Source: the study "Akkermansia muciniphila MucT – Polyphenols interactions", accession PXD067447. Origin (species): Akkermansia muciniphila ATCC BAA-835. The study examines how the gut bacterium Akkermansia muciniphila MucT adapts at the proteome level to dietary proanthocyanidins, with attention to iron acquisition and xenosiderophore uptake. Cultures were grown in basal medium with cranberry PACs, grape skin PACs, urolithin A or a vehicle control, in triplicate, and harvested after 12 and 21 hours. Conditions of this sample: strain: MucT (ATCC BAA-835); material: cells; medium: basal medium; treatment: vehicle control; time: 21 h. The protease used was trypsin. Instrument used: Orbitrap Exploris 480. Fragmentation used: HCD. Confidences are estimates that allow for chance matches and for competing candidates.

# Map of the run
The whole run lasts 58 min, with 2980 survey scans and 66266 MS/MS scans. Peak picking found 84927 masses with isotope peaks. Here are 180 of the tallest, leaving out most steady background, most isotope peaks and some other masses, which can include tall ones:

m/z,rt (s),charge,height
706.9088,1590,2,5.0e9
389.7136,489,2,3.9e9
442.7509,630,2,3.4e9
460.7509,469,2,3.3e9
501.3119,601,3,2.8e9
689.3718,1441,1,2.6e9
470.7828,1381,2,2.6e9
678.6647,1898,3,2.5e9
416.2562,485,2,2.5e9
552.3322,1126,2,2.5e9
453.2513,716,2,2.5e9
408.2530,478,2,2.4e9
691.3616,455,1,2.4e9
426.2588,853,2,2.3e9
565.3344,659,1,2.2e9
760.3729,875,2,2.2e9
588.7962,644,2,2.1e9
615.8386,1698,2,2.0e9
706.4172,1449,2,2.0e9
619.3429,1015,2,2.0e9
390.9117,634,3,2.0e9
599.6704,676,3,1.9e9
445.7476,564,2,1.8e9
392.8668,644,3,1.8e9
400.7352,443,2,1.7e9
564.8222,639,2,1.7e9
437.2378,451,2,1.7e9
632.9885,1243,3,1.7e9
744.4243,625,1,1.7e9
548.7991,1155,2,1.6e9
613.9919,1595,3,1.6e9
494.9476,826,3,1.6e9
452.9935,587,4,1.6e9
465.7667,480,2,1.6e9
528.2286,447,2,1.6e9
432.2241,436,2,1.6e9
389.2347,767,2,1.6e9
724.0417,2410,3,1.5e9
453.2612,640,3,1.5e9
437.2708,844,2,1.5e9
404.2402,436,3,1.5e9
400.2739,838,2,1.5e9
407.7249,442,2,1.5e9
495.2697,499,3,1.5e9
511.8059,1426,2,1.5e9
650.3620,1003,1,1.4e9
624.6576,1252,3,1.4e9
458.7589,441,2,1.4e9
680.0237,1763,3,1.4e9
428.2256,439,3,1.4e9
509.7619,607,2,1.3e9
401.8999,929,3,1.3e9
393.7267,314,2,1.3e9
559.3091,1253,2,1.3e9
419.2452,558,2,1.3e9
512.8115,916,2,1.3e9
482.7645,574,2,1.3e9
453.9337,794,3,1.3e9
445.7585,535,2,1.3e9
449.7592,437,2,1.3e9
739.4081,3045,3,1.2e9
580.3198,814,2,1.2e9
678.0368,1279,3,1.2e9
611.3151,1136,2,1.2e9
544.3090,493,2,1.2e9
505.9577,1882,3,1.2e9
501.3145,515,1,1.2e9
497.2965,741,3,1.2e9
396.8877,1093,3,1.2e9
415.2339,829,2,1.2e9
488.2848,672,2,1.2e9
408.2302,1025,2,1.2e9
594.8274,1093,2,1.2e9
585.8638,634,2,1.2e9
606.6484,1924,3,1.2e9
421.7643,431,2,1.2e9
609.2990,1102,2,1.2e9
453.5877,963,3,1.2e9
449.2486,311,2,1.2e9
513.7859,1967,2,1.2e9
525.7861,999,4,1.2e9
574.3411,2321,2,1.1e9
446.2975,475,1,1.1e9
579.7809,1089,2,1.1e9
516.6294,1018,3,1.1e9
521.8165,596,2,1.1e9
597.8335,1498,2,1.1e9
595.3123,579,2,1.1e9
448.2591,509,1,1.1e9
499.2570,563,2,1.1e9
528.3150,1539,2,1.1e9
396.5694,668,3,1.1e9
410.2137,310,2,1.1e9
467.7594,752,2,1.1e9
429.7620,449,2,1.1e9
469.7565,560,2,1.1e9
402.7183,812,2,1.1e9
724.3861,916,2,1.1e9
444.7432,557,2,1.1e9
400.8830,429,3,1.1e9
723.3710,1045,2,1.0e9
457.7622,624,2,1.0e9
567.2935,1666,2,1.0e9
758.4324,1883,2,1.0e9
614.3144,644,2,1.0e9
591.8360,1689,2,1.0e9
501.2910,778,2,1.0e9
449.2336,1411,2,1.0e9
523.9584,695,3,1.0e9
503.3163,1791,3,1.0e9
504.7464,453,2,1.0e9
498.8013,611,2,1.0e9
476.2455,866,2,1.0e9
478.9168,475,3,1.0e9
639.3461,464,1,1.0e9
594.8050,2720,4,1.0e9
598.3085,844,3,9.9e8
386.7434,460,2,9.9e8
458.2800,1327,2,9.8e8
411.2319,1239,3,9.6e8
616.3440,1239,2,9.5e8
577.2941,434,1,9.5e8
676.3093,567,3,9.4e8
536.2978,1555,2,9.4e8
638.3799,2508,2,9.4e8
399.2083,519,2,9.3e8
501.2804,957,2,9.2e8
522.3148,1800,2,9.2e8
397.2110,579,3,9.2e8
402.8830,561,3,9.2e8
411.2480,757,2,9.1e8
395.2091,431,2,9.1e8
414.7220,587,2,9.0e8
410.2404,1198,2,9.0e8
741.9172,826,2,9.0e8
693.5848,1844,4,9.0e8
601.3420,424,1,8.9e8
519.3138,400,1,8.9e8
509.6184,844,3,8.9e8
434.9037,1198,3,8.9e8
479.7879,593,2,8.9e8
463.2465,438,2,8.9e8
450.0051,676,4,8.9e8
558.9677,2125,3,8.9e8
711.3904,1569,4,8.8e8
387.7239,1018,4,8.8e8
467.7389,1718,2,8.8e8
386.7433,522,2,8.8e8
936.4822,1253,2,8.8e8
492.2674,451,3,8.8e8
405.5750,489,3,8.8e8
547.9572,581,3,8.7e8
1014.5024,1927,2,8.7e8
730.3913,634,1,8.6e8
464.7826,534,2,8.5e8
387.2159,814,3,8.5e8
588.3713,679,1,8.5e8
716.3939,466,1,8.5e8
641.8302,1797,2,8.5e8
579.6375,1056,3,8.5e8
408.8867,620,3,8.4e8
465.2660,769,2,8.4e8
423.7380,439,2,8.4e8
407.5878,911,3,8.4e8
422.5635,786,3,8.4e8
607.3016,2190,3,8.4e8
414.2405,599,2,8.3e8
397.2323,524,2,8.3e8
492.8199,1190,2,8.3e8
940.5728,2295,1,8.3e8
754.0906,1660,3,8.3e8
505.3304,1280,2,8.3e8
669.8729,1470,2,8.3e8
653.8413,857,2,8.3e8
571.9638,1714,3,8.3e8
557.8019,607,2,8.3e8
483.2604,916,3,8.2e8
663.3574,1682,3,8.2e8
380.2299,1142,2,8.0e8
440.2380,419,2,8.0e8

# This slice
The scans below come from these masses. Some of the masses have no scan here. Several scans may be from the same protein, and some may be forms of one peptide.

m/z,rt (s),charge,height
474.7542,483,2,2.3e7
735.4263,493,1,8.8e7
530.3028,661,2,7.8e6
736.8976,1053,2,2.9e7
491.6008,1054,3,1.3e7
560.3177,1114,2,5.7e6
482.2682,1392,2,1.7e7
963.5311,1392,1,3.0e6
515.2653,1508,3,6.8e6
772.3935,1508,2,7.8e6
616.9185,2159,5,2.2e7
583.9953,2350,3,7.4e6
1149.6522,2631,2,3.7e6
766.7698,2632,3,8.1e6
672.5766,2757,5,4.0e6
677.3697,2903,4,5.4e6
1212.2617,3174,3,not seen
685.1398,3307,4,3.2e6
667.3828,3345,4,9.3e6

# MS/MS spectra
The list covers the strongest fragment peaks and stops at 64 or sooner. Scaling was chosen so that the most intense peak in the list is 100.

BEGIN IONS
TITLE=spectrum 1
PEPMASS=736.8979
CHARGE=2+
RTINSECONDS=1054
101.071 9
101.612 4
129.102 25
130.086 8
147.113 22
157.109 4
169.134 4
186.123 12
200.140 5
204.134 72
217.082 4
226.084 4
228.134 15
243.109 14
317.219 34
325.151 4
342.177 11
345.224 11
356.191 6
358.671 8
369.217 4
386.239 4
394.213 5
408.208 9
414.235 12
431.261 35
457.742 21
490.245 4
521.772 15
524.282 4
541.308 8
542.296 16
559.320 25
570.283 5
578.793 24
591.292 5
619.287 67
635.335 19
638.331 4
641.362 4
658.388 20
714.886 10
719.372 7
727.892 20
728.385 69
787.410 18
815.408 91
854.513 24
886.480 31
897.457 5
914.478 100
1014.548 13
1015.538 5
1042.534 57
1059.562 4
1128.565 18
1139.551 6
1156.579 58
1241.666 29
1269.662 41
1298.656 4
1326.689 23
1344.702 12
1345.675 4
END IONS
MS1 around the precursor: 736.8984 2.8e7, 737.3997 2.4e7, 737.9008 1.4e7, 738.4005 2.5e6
Assignments: y1 +K at 147.113, y2 +G at 204.134, y3 +L at 317.219, y4 +N at 431.261, y5 +Q at 559.320, y6 +V at 658.388, y8 +PV at 854.513, b4 at 490.245, b5 +E at 619.287, b6++ +P at 358.671, b7 +V at 815.408, b7++ at 408.208, b8 +V at 914.478, b8++ at 457.742, b9 +Q at 1042.534, b9++ at 521.772, b10 +N at 1156.579, b10++ at 578.793, b11 +L at 1269.662, b11++ at 635.335, b12 +G at 1326.689, y1-H2O at 129.102, y1-NH3 at 130.086, y2-H2O at 186.123, y4-NH3 at 414.235, y5-NH3 at 542.296, y6-NH3 at 641.362, b8-NH3 at 897.457, b10-NH3 at 1139.551, b10-NH3++ at 570.283, a5 at 591.292, a7 at 787.410, a8 at 886.480, a9 at 1014.548, a11 at 1241.666, p-H2O++ at 727.892, p-NH3++ at 728.385, int(VQ-CO) at 200.140, int(VQ) at 228.134, int(QN) at 243.109, int(VQN) at 342.177, int(QNL) at 356.191, immonium Q at 101.071
Putative peptide: RMTTEPVVQNLGK
How sure: near certain
Other candidates: none
Source protein: 4-hydroxy-3-methylbut-2-enyl diphosphate reductase (ispH, B2UM22)

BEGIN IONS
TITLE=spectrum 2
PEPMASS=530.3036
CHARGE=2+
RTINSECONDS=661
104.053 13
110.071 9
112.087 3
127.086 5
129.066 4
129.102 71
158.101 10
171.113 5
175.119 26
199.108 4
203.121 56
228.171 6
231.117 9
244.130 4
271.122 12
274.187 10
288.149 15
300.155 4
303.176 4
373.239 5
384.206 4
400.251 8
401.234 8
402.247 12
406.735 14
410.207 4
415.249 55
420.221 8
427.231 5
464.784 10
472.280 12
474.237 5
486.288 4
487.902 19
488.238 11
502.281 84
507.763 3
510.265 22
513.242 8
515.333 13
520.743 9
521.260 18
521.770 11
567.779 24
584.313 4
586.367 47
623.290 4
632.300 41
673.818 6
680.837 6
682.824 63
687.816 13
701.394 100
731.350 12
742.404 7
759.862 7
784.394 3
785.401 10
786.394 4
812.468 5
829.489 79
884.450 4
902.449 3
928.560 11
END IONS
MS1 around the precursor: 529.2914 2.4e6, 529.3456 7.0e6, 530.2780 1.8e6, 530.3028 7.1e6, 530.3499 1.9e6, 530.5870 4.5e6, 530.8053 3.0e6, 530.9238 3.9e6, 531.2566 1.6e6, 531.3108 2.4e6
Assignments: y1 +R at 175.119, y2 +Q at 303.176, y3 +V at 402.247, y4 +I at 515.333, y5 +A at 586.367, y6 +D at 701.394, y7 +K at 829.489, y7++ at 415.249, y8 +V at 928.560, y8++ at 464.784, b2 +MV at 231.117, b4 +KD at 474.237, y7-NH3 at 812.468, y7-NH3++ at 406.735, a2 at 203.121, int(VK) at 228.171, int(KD) at 244.130, int(DAI) at 300.155, immonium M at 104.053, immonium R-NH3 at 112.087
Putative peptide: MVKDAIVQR
How sure: near certain
Other candidates: none
Source protein: 4-hydroxy-3-methylbut-2-enyl diphosphate reductase (ispH, B2UM22)

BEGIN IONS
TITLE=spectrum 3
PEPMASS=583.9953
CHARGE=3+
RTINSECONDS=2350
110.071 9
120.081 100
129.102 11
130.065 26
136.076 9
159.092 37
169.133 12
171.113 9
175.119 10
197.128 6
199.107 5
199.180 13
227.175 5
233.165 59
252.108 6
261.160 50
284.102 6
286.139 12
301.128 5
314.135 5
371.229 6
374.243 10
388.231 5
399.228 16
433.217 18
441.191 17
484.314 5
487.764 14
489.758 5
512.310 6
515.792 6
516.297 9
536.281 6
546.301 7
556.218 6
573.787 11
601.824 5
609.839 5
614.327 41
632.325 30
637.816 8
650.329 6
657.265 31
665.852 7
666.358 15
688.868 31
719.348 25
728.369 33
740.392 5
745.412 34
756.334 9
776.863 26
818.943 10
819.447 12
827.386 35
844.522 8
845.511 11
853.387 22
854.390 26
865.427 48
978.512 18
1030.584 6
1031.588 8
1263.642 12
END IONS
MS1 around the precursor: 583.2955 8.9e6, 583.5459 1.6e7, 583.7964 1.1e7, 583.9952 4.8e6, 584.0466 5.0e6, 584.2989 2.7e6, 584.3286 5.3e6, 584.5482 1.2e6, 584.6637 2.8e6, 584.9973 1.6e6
Assignments: y1 +R at 175.119, y3 +VN at 388.231, y5 +PE at 614.327, y6 +N at 728.369, y7 +H at 865.427, y7++ at 433.217, y8 +I at 978.512, y8++ at 489.758, y9++ +I at 546.301, y11 +GD at 1263.642, y11++ at 632.325, y12++ +I at 688.868, y13++ +L at 745.412, y14++ +F at 818.943, b2 +IF at 261.160, b3 +L at 374.243, a2 at 233.165, int(IG) at 171.113, int(LI-CO) at 199.180, int(LI) at 227.175, int(HN) at 252.108, int(IGD) at 286.139, immonium H at 110.071, immonium F at 120.081, y14++ iso1 at 819.447
Putative peptide: IFLIGDIIHNPEVNR
How sure: near certain
Other candidates: none
Source protein: 4-hydroxy-3-methylbut-2-enyl diphosphate reductase (ispH, B2UM22)
Likely co-fragmented peptide: IKRPSYVWWNFPVTDYCR, 4+, precursor 583.30. Ions: y3 at 441.191, y4 at 556.218, y5 at 657.265, y6 at 756.334, y7 at 853.387, b8 at 1030.584

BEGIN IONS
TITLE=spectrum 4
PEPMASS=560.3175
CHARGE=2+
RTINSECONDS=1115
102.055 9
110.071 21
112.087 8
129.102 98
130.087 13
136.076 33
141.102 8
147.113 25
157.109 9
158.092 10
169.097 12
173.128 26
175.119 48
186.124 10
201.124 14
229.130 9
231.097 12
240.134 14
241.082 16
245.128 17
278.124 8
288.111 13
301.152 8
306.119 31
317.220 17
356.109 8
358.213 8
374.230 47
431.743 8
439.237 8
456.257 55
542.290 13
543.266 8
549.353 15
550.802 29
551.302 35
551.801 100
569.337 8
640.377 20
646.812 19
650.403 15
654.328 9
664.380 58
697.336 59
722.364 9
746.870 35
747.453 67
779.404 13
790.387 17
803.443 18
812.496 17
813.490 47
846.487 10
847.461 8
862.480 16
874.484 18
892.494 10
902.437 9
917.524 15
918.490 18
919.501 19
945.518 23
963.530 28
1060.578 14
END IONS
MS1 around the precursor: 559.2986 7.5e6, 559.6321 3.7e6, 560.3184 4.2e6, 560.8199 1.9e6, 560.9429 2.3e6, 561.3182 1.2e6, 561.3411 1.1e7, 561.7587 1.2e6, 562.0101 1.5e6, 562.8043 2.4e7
Assignments: y1 +R at 175.119, y5 at 551.302, y6 +I at 664.380, y7 +D at 779.404, y8 +I at 892.494, y9 +A at 963.530, b4 at 456.257, b5 +I at 569.337, b6 +A at 640.377, b7 +Y at 803.443, b8 +A at 874.484, b9 +A at 945.518, y1-H2O at 157.109, y1-NH3 at 158.092, y2-NH3 at 229.130, b4-NH3 at 439.237, a8 at 846.487, a9 at 917.524, p-NH3++ at 551.801, immonium R-NH3 at 112.087, immonium Y at 136.076
Putative peptide: RAIDIAYAAR
How sure: near certain
Other candidates: none
Source protein: 4-hydroxy-3-methylbut-2-enyl diphosphate reductase (ispH, B2UM22)

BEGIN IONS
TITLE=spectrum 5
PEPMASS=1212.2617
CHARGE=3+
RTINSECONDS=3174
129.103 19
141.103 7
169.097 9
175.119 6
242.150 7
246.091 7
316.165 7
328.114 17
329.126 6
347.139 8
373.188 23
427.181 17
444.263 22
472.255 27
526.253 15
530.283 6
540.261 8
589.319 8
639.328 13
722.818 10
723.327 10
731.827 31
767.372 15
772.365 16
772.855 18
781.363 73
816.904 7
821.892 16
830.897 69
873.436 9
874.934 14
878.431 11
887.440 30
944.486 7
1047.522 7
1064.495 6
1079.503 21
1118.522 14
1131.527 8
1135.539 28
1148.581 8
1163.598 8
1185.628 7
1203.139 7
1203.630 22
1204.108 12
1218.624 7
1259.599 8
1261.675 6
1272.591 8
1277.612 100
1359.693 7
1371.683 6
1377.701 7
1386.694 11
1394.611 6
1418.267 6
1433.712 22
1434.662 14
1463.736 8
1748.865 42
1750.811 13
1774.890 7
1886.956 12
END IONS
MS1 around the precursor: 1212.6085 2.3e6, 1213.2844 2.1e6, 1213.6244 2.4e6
Assignments: y5 at 589.319, y9 at 1079.503, y9++ at 540.261, y11 +PT at 1277.612, y13 +GV at 1433.712, y16 +PAF at 1748.865, y16++ at 874.934, b2 +QL at 242.150, b9 at 1064.495, b10 +A at 1135.539, b13++ +PDD at 731.827, b14++ +V at 781.363, b15++ +V at 830.897, b16++ +I at 887.440, b17 +I at 1886.956, y1-H2O at 129.103, y11-H2O at 1259.599, b4-NH3 at 427.181, b10-NH3 at 1118.522, b13-H2O++ at 722.818, b14-H2O++ at 772.365, b14-NH3++ at 772.855, b15-H2O++ at 821.892, b16-H2O++ at 878.431, int(AP-CO) at 141.103, int(AP) at 169.097, int(PAF) at 316.165, int(PDD) at 328.114, int(PAFG) at 373.188, int(PAFGV) at 472.255, int(PDDVV) at 526.253, b13-H2O++ iso1 at 723.327
Putative peptide: QLDSSYDRVAPDDVVIIPAFGVPTPFMDALEEK
How sure: very likely
Other candidates: none
Source protein: 4-hydroxy-3-methylbut-2-enyl diphosphate reductase (ispH, B2UM22)

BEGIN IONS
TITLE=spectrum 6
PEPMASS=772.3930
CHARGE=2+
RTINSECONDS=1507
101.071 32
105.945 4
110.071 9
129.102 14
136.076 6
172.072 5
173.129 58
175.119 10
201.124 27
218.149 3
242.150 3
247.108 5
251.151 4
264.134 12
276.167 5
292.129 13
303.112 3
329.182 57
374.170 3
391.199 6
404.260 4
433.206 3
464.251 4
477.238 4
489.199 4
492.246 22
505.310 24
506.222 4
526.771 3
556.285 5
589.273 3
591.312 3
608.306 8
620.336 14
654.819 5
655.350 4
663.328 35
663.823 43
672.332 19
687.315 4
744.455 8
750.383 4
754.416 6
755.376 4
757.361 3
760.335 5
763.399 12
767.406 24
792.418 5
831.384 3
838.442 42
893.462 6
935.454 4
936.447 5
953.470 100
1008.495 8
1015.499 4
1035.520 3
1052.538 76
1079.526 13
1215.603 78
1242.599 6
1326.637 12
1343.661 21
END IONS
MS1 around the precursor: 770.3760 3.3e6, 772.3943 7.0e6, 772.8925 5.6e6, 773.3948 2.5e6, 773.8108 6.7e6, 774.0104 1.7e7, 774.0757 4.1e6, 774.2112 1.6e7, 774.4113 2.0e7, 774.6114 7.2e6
Assignments: y1 +R at 175.119, y2 +T at 276.167, y3 +K at 404.260, y4 +T at 505.310, y5 +D at 620.336, y6 +F at 767.406, y7 +A at 838.442, y8 +D at 953.470, y8++ at 477.238, y9 +V at 1052.538, y9++ at 526.771, y10 +Y at 1215.603, y10++ at 608.306, y11 +Q at 1343.661, y11++ at 672.332, b2 +SI at 201.124, b3 +Q at 329.182, b4 +Y at 492.246, b5 +V at 591.312, y6-NH3 at 750.383, y8-H2O at 935.454, y8-NH3 at 936.447, y9-NH3 at 1035.520, y11-NH3 at 1326.637, y11-H2O++ at 663.328, y11-NH3++ at 663.823, a2 at 173.129, a4 at 464.251, int(IQ) at 242.150, int(QY-CO) at 264.134, int(QY) at 292.129, int(QYV) at 391.199, int(VDAF) at 433.206, int(QYVD) at 506.222, immonium Q at 101.071, immonium Y at 136.076
Putative peptide: SIQYVDAFDTKTR
How sure: near certain
Other candidates: none
Source protein: 4-hydroxy-3-methylbut-2-enyl diphosphate reductase (ispH, B2UM22)

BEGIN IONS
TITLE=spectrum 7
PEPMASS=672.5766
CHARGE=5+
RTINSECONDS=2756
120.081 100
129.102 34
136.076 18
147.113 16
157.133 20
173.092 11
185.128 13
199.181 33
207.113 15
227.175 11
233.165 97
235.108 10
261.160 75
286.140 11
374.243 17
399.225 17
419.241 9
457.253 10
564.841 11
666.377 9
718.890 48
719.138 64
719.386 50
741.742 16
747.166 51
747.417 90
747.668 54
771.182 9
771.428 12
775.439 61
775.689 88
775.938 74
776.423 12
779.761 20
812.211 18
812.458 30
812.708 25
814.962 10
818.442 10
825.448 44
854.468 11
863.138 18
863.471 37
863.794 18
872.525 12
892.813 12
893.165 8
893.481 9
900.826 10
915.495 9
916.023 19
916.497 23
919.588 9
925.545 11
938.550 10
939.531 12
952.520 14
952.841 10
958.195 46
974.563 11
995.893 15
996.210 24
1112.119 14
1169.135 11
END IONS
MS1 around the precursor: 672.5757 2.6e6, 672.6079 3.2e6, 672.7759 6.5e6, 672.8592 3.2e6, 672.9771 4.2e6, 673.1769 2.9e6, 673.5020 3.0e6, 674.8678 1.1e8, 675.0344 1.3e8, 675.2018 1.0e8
Assignments: y1 +K at 147.113, y9++ at 564.841, y16+++ at 666.377, y18++ +PE at 1112.119, y18+++ at 741.742, y19++ +N at 1169.135, y19+++ at 779.761, y20+++ +H at 825.448, y21+++ +I at 863.138, y22+++ +I at 900.826, y24+++ +GD at 958.195, y25+++ +I at 995.893, b2 +IF at 261.160, b3 +L at 374.243, b24+++ at 939.531, y1-H2O at 129.102, y3-NH3++ at 207.113, a2 at 233.165, int(IGD) at 286.140, int(LIGD) at 399.225, immonium F at 120.081, y21+++ iso1 at 863.471
Putative peptide: IFLIGDIIHNPEVNRQLEEMGIRKLPWK
How sure: very likely
Other candidates: none
Source protein: 4-hydroxy-3-methylbut-2-enyl diphosphate reductase (ispH, B2UM22)

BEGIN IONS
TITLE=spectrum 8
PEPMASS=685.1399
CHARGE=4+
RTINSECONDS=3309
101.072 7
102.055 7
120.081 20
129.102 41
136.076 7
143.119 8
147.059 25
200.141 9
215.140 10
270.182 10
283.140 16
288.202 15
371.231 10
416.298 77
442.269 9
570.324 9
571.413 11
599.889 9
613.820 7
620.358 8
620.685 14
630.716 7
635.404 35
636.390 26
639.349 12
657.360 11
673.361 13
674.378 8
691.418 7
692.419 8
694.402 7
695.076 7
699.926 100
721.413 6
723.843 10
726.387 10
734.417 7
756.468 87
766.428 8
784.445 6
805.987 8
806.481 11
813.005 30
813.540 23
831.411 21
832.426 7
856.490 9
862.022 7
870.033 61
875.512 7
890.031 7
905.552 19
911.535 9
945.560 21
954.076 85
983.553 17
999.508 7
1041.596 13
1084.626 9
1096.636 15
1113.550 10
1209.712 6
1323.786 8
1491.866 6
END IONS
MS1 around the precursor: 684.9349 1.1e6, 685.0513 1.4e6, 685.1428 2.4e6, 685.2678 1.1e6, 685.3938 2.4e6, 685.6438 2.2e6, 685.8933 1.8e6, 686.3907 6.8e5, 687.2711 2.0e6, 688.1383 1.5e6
Assignments: y3 +LRK at 416.298, y10++ at 599.889, y11++ +A at 635.404, y12++ +E at 699.926, y13++ +I at 756.468, y14++ +L at 813.005, y15++ +N at 870.033, y16++ +A at 905.552, y17++ +P at 954.076, y17+++ at 636.390, y18+++ +C[Propionamide] at 694.402, y19++ +S at 1084.626, b3 +VGI at 270.182, b4 +T at 371.231, b5 +A at 442.269, b7 +GA at 570.324, b8 +S at 657.360, b9 +C[Propionamide] at 831.411, b11 +PA at 999.508, b12 +N at 1113.550, y3-NH3++ at 200.141, y12-NH3++ at 691.418, y17-NH3++ at 945.560, b8-H2O at 639.349, a2 at 129.102, int(IT) at 215.140, int(PAN) at 283.140, immonium E at 102.055
Putative peptide: VGITAGASC[Propionamide]PANLIEATILRIADLRK
How sure: very likely
Other candidates: none
Source protein: 4-hydroxy-3-methylbut-2-enyl diphosphate reductase (ispH, B2UM22)

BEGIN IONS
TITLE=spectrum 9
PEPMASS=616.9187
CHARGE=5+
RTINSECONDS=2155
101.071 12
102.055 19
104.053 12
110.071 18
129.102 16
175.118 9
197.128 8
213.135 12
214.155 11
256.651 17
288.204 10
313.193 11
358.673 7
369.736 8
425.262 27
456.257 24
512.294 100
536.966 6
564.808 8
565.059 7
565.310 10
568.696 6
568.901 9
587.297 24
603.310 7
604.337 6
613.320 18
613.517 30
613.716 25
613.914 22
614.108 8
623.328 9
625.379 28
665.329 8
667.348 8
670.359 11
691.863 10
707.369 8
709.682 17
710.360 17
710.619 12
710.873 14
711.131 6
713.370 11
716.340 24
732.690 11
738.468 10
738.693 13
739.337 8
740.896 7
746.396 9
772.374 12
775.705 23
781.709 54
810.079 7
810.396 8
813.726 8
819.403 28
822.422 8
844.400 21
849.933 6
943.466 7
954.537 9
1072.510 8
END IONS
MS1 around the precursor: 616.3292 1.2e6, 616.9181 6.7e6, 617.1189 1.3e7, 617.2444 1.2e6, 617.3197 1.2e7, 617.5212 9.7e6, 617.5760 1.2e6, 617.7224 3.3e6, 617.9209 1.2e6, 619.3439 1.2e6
Assignments: y1 +R at 175.118, y2 +I at 288.204, y3 +H at 425.262, y3++ at 213.135, y4 +S at 512.294, y4++ at 256.651, y5 +I at 625.379, y5++ at 313.193, y6 +L at 738.468, y6++ at 369.736, y8 +SE at 954.537, y10++ +YQ at 623.328, y11++ +H at 691.863, y16+++ at 670.359, y17+++ +E at 713.370, y18+++ +V at 746.396, b4 at 456.257, b5 +M at 587.297, b6 +E at 716.340, b6++ at 358.673, b7 +Q at 844.400, b8 +V at 943.466, b9 +E at 1072.510, b11++ +KE at 665.329, b14++ +IQQ at 849.933, b17+++ +HYQ at 709.682, b18+++ +S at 738.693, b19+++ +E at 781.709, b20+++ +L at 819.403, p-H2O^5 at 613.320, p-NH3^5 at 613.517, immonium Q at 101.071, immonium E at 102.055, immonium M at 104.053, immonium H at 110.071, p-NH3^5 iso1 at 613.716, p-NH3^5 iso2 at 613.914
Putative peptide: RAEVMEQVEKEIQQHYQSELISHIR
How sure: near certain
Other candidates: none
Source protein: 4-hydroxy-3-methylbut-2-enyl diphosphate reductase (ispH, B2UM22)

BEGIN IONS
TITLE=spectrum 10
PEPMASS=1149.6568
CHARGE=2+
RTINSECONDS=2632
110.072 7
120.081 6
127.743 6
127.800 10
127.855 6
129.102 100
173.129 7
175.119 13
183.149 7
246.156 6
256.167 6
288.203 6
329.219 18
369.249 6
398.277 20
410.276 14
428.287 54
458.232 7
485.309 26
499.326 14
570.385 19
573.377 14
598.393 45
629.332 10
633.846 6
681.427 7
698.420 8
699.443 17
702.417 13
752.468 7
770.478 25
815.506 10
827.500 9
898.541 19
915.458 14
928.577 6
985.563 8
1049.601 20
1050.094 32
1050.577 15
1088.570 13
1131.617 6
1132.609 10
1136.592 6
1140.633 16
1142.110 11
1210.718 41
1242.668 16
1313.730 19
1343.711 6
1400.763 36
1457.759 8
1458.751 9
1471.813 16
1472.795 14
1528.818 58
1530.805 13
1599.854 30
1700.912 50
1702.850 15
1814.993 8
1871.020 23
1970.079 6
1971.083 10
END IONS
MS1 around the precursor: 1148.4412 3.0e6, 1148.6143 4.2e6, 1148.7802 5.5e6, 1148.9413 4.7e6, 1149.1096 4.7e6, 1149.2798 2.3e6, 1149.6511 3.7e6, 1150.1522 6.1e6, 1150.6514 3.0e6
Assignments: y1 +R at 175.119, y2 +L at 288.203, y5 +ATI at 573.377, y6 +E at 702.417, y7 +I at 815.506, y8 +L at 928.577, y11 +PAN at 1210.718, y12 +C at 1313.730, y13 +S at 1400.763, y15 +GA at 1528.818, y16 +A at 1599.854, y17 +T at 1700.912, y19 +GI at 1871.020, y20 +V at 1970.079, y21++ +K at 1049.601, b3 +SLK at 329.219, b4 +V at 428.287, b5 +G at 485.309, b6 +I at 598.393, b7 +T at 699.443, b8 +A at 770.478, b9 +G at 827.500, b10 +A at 898.541, b11 +S at 985.563, b12 +C at 1088.570, b4-H2O at 410.276, b7-H2O at 681.427, b8-H2O at 752.468, a2 at 173.129, p-H2O++ at 1140.633, int(LKVG) at 398.277, y21++ iso1 at 1050.094, y20 iso1 at 1971.083
Putative peptide: SLKVGITAGASCPANLIEATILR
How sure: very likely
Other candidates: none
Source protein: 4-hydroxy-3-methylbut-2-enyl diphosphate reductase (ispH, B2UM22)

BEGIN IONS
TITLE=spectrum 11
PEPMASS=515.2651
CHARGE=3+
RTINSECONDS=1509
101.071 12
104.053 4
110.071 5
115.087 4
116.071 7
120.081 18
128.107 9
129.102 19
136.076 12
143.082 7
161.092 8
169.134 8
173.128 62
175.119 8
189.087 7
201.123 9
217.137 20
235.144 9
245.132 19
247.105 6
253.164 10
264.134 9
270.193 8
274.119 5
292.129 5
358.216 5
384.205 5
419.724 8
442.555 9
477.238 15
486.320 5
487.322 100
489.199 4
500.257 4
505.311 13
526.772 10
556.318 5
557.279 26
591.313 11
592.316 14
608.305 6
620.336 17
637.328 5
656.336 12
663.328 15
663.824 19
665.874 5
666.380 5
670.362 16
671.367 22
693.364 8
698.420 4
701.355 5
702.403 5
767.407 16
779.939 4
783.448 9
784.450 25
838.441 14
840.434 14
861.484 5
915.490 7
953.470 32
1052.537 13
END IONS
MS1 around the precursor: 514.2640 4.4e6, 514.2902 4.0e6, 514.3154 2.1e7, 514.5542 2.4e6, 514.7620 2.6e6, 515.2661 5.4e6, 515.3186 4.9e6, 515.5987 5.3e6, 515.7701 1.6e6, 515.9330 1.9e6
The same neutral mass as scan 6, in a different charge state and at about the same time. The peaks in common include that scan's y5, y6, y7, y8, y8++, y9, y9++ and y10++.
Assignments: y1 +R at 175.119, y4 +TKT at 505.311, y5 +D at 620.336, y6 +F at 767.407, y6++ at 384.205, y7 +A at 838.441, y7++ at 419.724, y8 +D at 953.470, y8++ at 477.238, y9 +V at 1052.537, y9++ at 526.772, y10++ +Y at 608.305, b2 +SI at 201.123, b5 +QYV at 591.313, y11-H2O++ at 663.328, y11-NH3++ at 663.824, a2 at 173.128, immonium Q at 101.071, immonium F at 120.081, immonium Y at 136.076
Putative peptide: SIQYVDAFDTKTR
How sure: near certain
Other candidates: none
Source protein: 4-hydroxy-3-methylbut-2-enyl diphosphate reductase (ispH, B2UM22)
Likely co-fragmented peptide: IMILGGGPNR, 2+, precursor 514.29. Ions: b2 at 245.132, b3 at 358.216, y5 at 500.257, y6 at 557.279, y7 at 670.362, y8 at 783.448

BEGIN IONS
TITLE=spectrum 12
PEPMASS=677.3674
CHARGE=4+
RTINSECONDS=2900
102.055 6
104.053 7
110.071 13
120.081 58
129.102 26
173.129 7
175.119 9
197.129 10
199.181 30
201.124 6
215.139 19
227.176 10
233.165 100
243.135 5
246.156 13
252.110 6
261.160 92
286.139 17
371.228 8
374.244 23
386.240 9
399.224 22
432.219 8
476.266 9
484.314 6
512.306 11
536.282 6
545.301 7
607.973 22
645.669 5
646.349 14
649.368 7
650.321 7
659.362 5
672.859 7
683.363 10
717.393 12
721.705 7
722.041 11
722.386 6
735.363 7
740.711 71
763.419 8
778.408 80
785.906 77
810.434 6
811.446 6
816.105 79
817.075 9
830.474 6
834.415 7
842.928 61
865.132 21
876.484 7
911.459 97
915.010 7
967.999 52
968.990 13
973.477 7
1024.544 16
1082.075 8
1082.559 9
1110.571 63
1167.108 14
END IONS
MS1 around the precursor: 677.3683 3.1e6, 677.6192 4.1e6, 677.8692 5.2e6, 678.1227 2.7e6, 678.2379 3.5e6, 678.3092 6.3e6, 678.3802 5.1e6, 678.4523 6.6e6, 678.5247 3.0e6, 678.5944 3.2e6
Against scan 7, the neutral mass is about 652.41 Da lighter. The peaks in common include that scan's b2 and b3. Moved by the same mass, divided by the ion's charge: that scan's y18++ to 785.906 (y13++ here), y19++ to 842.928 (y14++ here), y20+++ to 607.973 (y15+++ here), y21+++ to 645.669 (y16+++ here), y22+++ to 683.363 (y17+++ here).
Assignments: y1 +R at 175.119, y4 +MGI at 476.266, y11++ at 672.859, y13++ +PE at 785.906, y14++ +N at 842.928, y15++ +H at 911.459, y15+++ at 607.973, y16++ +I at 967.999, y16+++ at 645.669, y17++ +I at 1024.544, y17+++ at 683.363, y18+++ +D at 721.705, y19++ +G at 1110.571, y19+++ at 740.711, y20++ +I at 1167.108, y20+++ at 778.408, y21+++ +L at 816.105, y22+++ +F at 865.132, b2 +IF at 261.160, b3 +L at 374.244, y14-NH3++ at 834.415, a2 at 233.165, int(LI-CO) at 199.181, int(LE-CO) at 215.139, int(LI) at 227.176, int(LE) at 243.135, int(HN) at 252.110, int(IGD) at 286.139, int(LIGD) at 399.224, immonium E at 102.055, immonium M at 104.053, immonium H at 110.071, immonium F at 120.081, y18+++ iso1 at 722.041
Putative peptide: IFLIGDIIHNPEVNRQLEEMGIR
How sure: near certain
Other candidates: none
Source protein: 4-hydroxy-3-methylbut-2-enyl diphosphate reductase (ispH, B2UM22)

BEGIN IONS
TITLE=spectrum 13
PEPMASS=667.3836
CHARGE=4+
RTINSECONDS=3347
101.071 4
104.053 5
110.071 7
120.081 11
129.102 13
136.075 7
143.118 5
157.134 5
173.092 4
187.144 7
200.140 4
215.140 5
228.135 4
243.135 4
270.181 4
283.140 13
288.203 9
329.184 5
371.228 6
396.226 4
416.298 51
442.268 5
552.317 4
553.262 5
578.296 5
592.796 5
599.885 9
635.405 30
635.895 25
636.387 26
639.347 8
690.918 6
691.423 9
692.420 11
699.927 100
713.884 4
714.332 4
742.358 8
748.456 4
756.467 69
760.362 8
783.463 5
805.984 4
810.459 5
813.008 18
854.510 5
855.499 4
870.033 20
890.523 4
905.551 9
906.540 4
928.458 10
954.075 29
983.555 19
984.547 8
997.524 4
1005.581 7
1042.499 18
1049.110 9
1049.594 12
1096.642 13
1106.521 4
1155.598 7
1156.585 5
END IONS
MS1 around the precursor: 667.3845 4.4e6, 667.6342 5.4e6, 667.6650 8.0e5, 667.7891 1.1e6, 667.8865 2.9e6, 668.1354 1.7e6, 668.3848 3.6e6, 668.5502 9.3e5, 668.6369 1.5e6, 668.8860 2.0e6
Compared with scan 8, this peptide measures about 71.03 Da lighter. Recurring here: scan 8's y11++, y12++, y13++, y14++, y15++, y16++, y17++ and y17+++.
Assignments: y3 +LRK at 416.298, y10++ at 599.885, y11++ +A at 635.405, y12++ +E at 699.927, y13++ +I at 756.467, y14++ +L at 813.008, y15++ +N at 870.033, y16++ +A at 905.551, y17++ +P at 954.075, y17+++ at 636.387, y18++ +C at 1005.581, b3 +VGI at 270.181, b4 +T at 371.228, b5 +A at 442.268, b9 at 760.362, b11 +PA at 928.458, b12 +N at 1042.499, y3-NH3++ at 200.140, y12-H2O++ at 690.918, b7-H2O at 552.317, b8-H2O at 639.347, b9-H2O at 742.358, a2 at 129.102, int(TA) at 173.092, int(IT-CO) at 187.144, int(IT) at 215.140, int(NL) at 228.135, int(IE) at 243.135, int(PAN) at 283.140, int(PANL) at 396.226, y12-H2O++ iso1 at 691.423
Putative peptide: VGITAGASCPANLIEATILRIADLRK
How sure: near certain
Other candidates: none
Source protein: 4-hydroxy-3-methylbut-2-enyl diphosphate reductase (ispH, B2UM22)

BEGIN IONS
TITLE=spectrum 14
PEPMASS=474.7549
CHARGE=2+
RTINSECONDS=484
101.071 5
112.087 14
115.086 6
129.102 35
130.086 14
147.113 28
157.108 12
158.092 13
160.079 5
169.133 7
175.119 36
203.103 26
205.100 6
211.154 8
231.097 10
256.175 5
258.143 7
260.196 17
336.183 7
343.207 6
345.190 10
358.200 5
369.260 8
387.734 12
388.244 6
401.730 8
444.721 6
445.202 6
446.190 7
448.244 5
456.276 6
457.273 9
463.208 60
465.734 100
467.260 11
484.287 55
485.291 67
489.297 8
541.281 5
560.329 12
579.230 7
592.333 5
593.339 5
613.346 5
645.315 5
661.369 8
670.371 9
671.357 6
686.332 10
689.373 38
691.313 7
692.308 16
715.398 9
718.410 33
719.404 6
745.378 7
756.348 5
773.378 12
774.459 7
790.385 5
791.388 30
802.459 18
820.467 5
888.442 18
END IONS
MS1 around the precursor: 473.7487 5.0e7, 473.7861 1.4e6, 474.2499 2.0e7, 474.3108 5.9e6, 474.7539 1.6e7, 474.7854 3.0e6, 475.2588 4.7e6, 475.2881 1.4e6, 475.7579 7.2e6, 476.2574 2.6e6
Assignments: y1 +K at 147.113, y4 +TLQ at 489.297, y6 +TQ at 718.410, b2 +TE at 231.097, y1-H2O at 129.102, y1-NH3 at 130.086, y2-NH3 at 258.143, a2 at 203.103, immonium Q at 101.071
Putative peptide: TETQTLQK
How sure: very likely
Other candidates: none
Source protein: 4-hydroxy-3-methylbut-2-enyl diphosphate reductase (ispH, B2UM22)
Likely co-fragmented peptide: RVIDQGCR, 2+, precursor 473.75. Ions: y1 at 175.119, b2 at 256.175, b3 at 369.260, y4 at 463.208, b4 at 484.287, y7 at 790.385

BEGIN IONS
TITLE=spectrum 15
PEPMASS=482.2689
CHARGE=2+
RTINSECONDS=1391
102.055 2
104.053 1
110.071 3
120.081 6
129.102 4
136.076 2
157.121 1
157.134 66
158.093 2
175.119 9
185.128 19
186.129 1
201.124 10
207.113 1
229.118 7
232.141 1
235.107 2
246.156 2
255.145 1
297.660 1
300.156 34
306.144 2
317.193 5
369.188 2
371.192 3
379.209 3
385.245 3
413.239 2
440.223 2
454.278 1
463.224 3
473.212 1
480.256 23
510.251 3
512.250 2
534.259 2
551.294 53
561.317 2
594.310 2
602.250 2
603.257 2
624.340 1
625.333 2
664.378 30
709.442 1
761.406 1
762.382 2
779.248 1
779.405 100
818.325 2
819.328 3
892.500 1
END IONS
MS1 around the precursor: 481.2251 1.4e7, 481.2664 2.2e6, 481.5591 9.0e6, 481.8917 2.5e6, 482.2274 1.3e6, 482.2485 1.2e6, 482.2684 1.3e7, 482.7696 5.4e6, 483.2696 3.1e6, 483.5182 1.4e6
Relative to scan 4, the neutral mass is about 156.10 Da lighter. Shared peaks include scan 4's y1, y5, y6 and y7. Shifted by that mass: scan 4's b4 to 300.156 (b3 here), b5 to 413.239 (b4 here).
Assignments: y1 +R at 175.119, y2 +A at 246.156, y3 +A at 317.193, y4 +Y at 480.256, y5 +A at 551.294, y6 +I at 664.378, y7 +D at 779.405, b2 +AI at 185.128, b3 +D at 300.156, b4 +I at 413.239, y1-NH3 at 158.093, y7-NH3 at 762.382, a2 at 157.134, a4 at 385.245, int(ID-CO) at 201.124, int(AY-CO) at 207.113, int(ID) at 229.118, int(AY) at 235.107, int(AYA) at 306.144, immonium Y at 136.076
Putative peptide: AIDIAYAAR
How sure: near certain
Other candidates: none
Source protein: 4-hydroxy-3-methylbut-2-enyl diphosphate reductase (ispH, B2UM22)
Likely co-fragmented peptide: RGDSGETDLMFGR, 3+, precursor 480.89. Ions: y2 at 232.141, y3 at 379.209, b5 at 473.212, y4 at 510.251, b6 at 602.250, b8 at 818.325

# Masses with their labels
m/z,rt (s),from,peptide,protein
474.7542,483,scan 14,TETQTLQK,ispH
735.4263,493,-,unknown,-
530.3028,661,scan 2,MVKDAIVQR,ispH
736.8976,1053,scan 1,RMTTEPVVQNLGK,ispH
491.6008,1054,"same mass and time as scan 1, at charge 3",RMTTEPVVQNLGK,ispH
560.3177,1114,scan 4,RAIDIAYAAR,ispH
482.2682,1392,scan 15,AIDIAYAAR,ispH
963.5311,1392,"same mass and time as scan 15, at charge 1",AIDIAYAAR,ispH
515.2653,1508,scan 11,SIQYVDAFDTKTR,ispH
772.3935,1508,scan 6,SIQYVDAFDTKTR,ispH
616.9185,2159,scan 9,RAEVMEQVEKEIQQHYQSELISHIR,ispH
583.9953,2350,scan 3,IFLIGDIIHNPEVNR,ispH
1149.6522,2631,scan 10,SLKVGITAGASCPANLIEATILR,ispH
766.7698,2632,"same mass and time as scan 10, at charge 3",SLKVGITAGASCPANLIEATILR,ispH
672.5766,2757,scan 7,IFLIGDIIHNPEVNRQLEEMGIRKLPWK,ispH
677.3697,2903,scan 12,IFLIGDIIHNPEVNRQLEEMGIR,ispH
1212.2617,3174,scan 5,QLDSSYDRVAPDDVVIIPAFGVPTPFMDALEEK,ispH
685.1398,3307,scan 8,VGITAGASC[Propionamide]PANLIEATILRIADLRK,ispH
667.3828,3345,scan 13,VGITAGASCPANLIEATILRIADLRK,ispH

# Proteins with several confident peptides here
- Scans 1, 2, 3, 4, 5, 6, 7, 8, 9, 10, 11, 12, 13, 14 and 15: 13 peptides of 4-hydroxy-3-methylbut-2-enyl diphosphate reductase (ispH, B2UM22). These scans cover residues 15-39, 66-75, 83-143, 256-272, 342-354 and 358-399 of its 399 residues.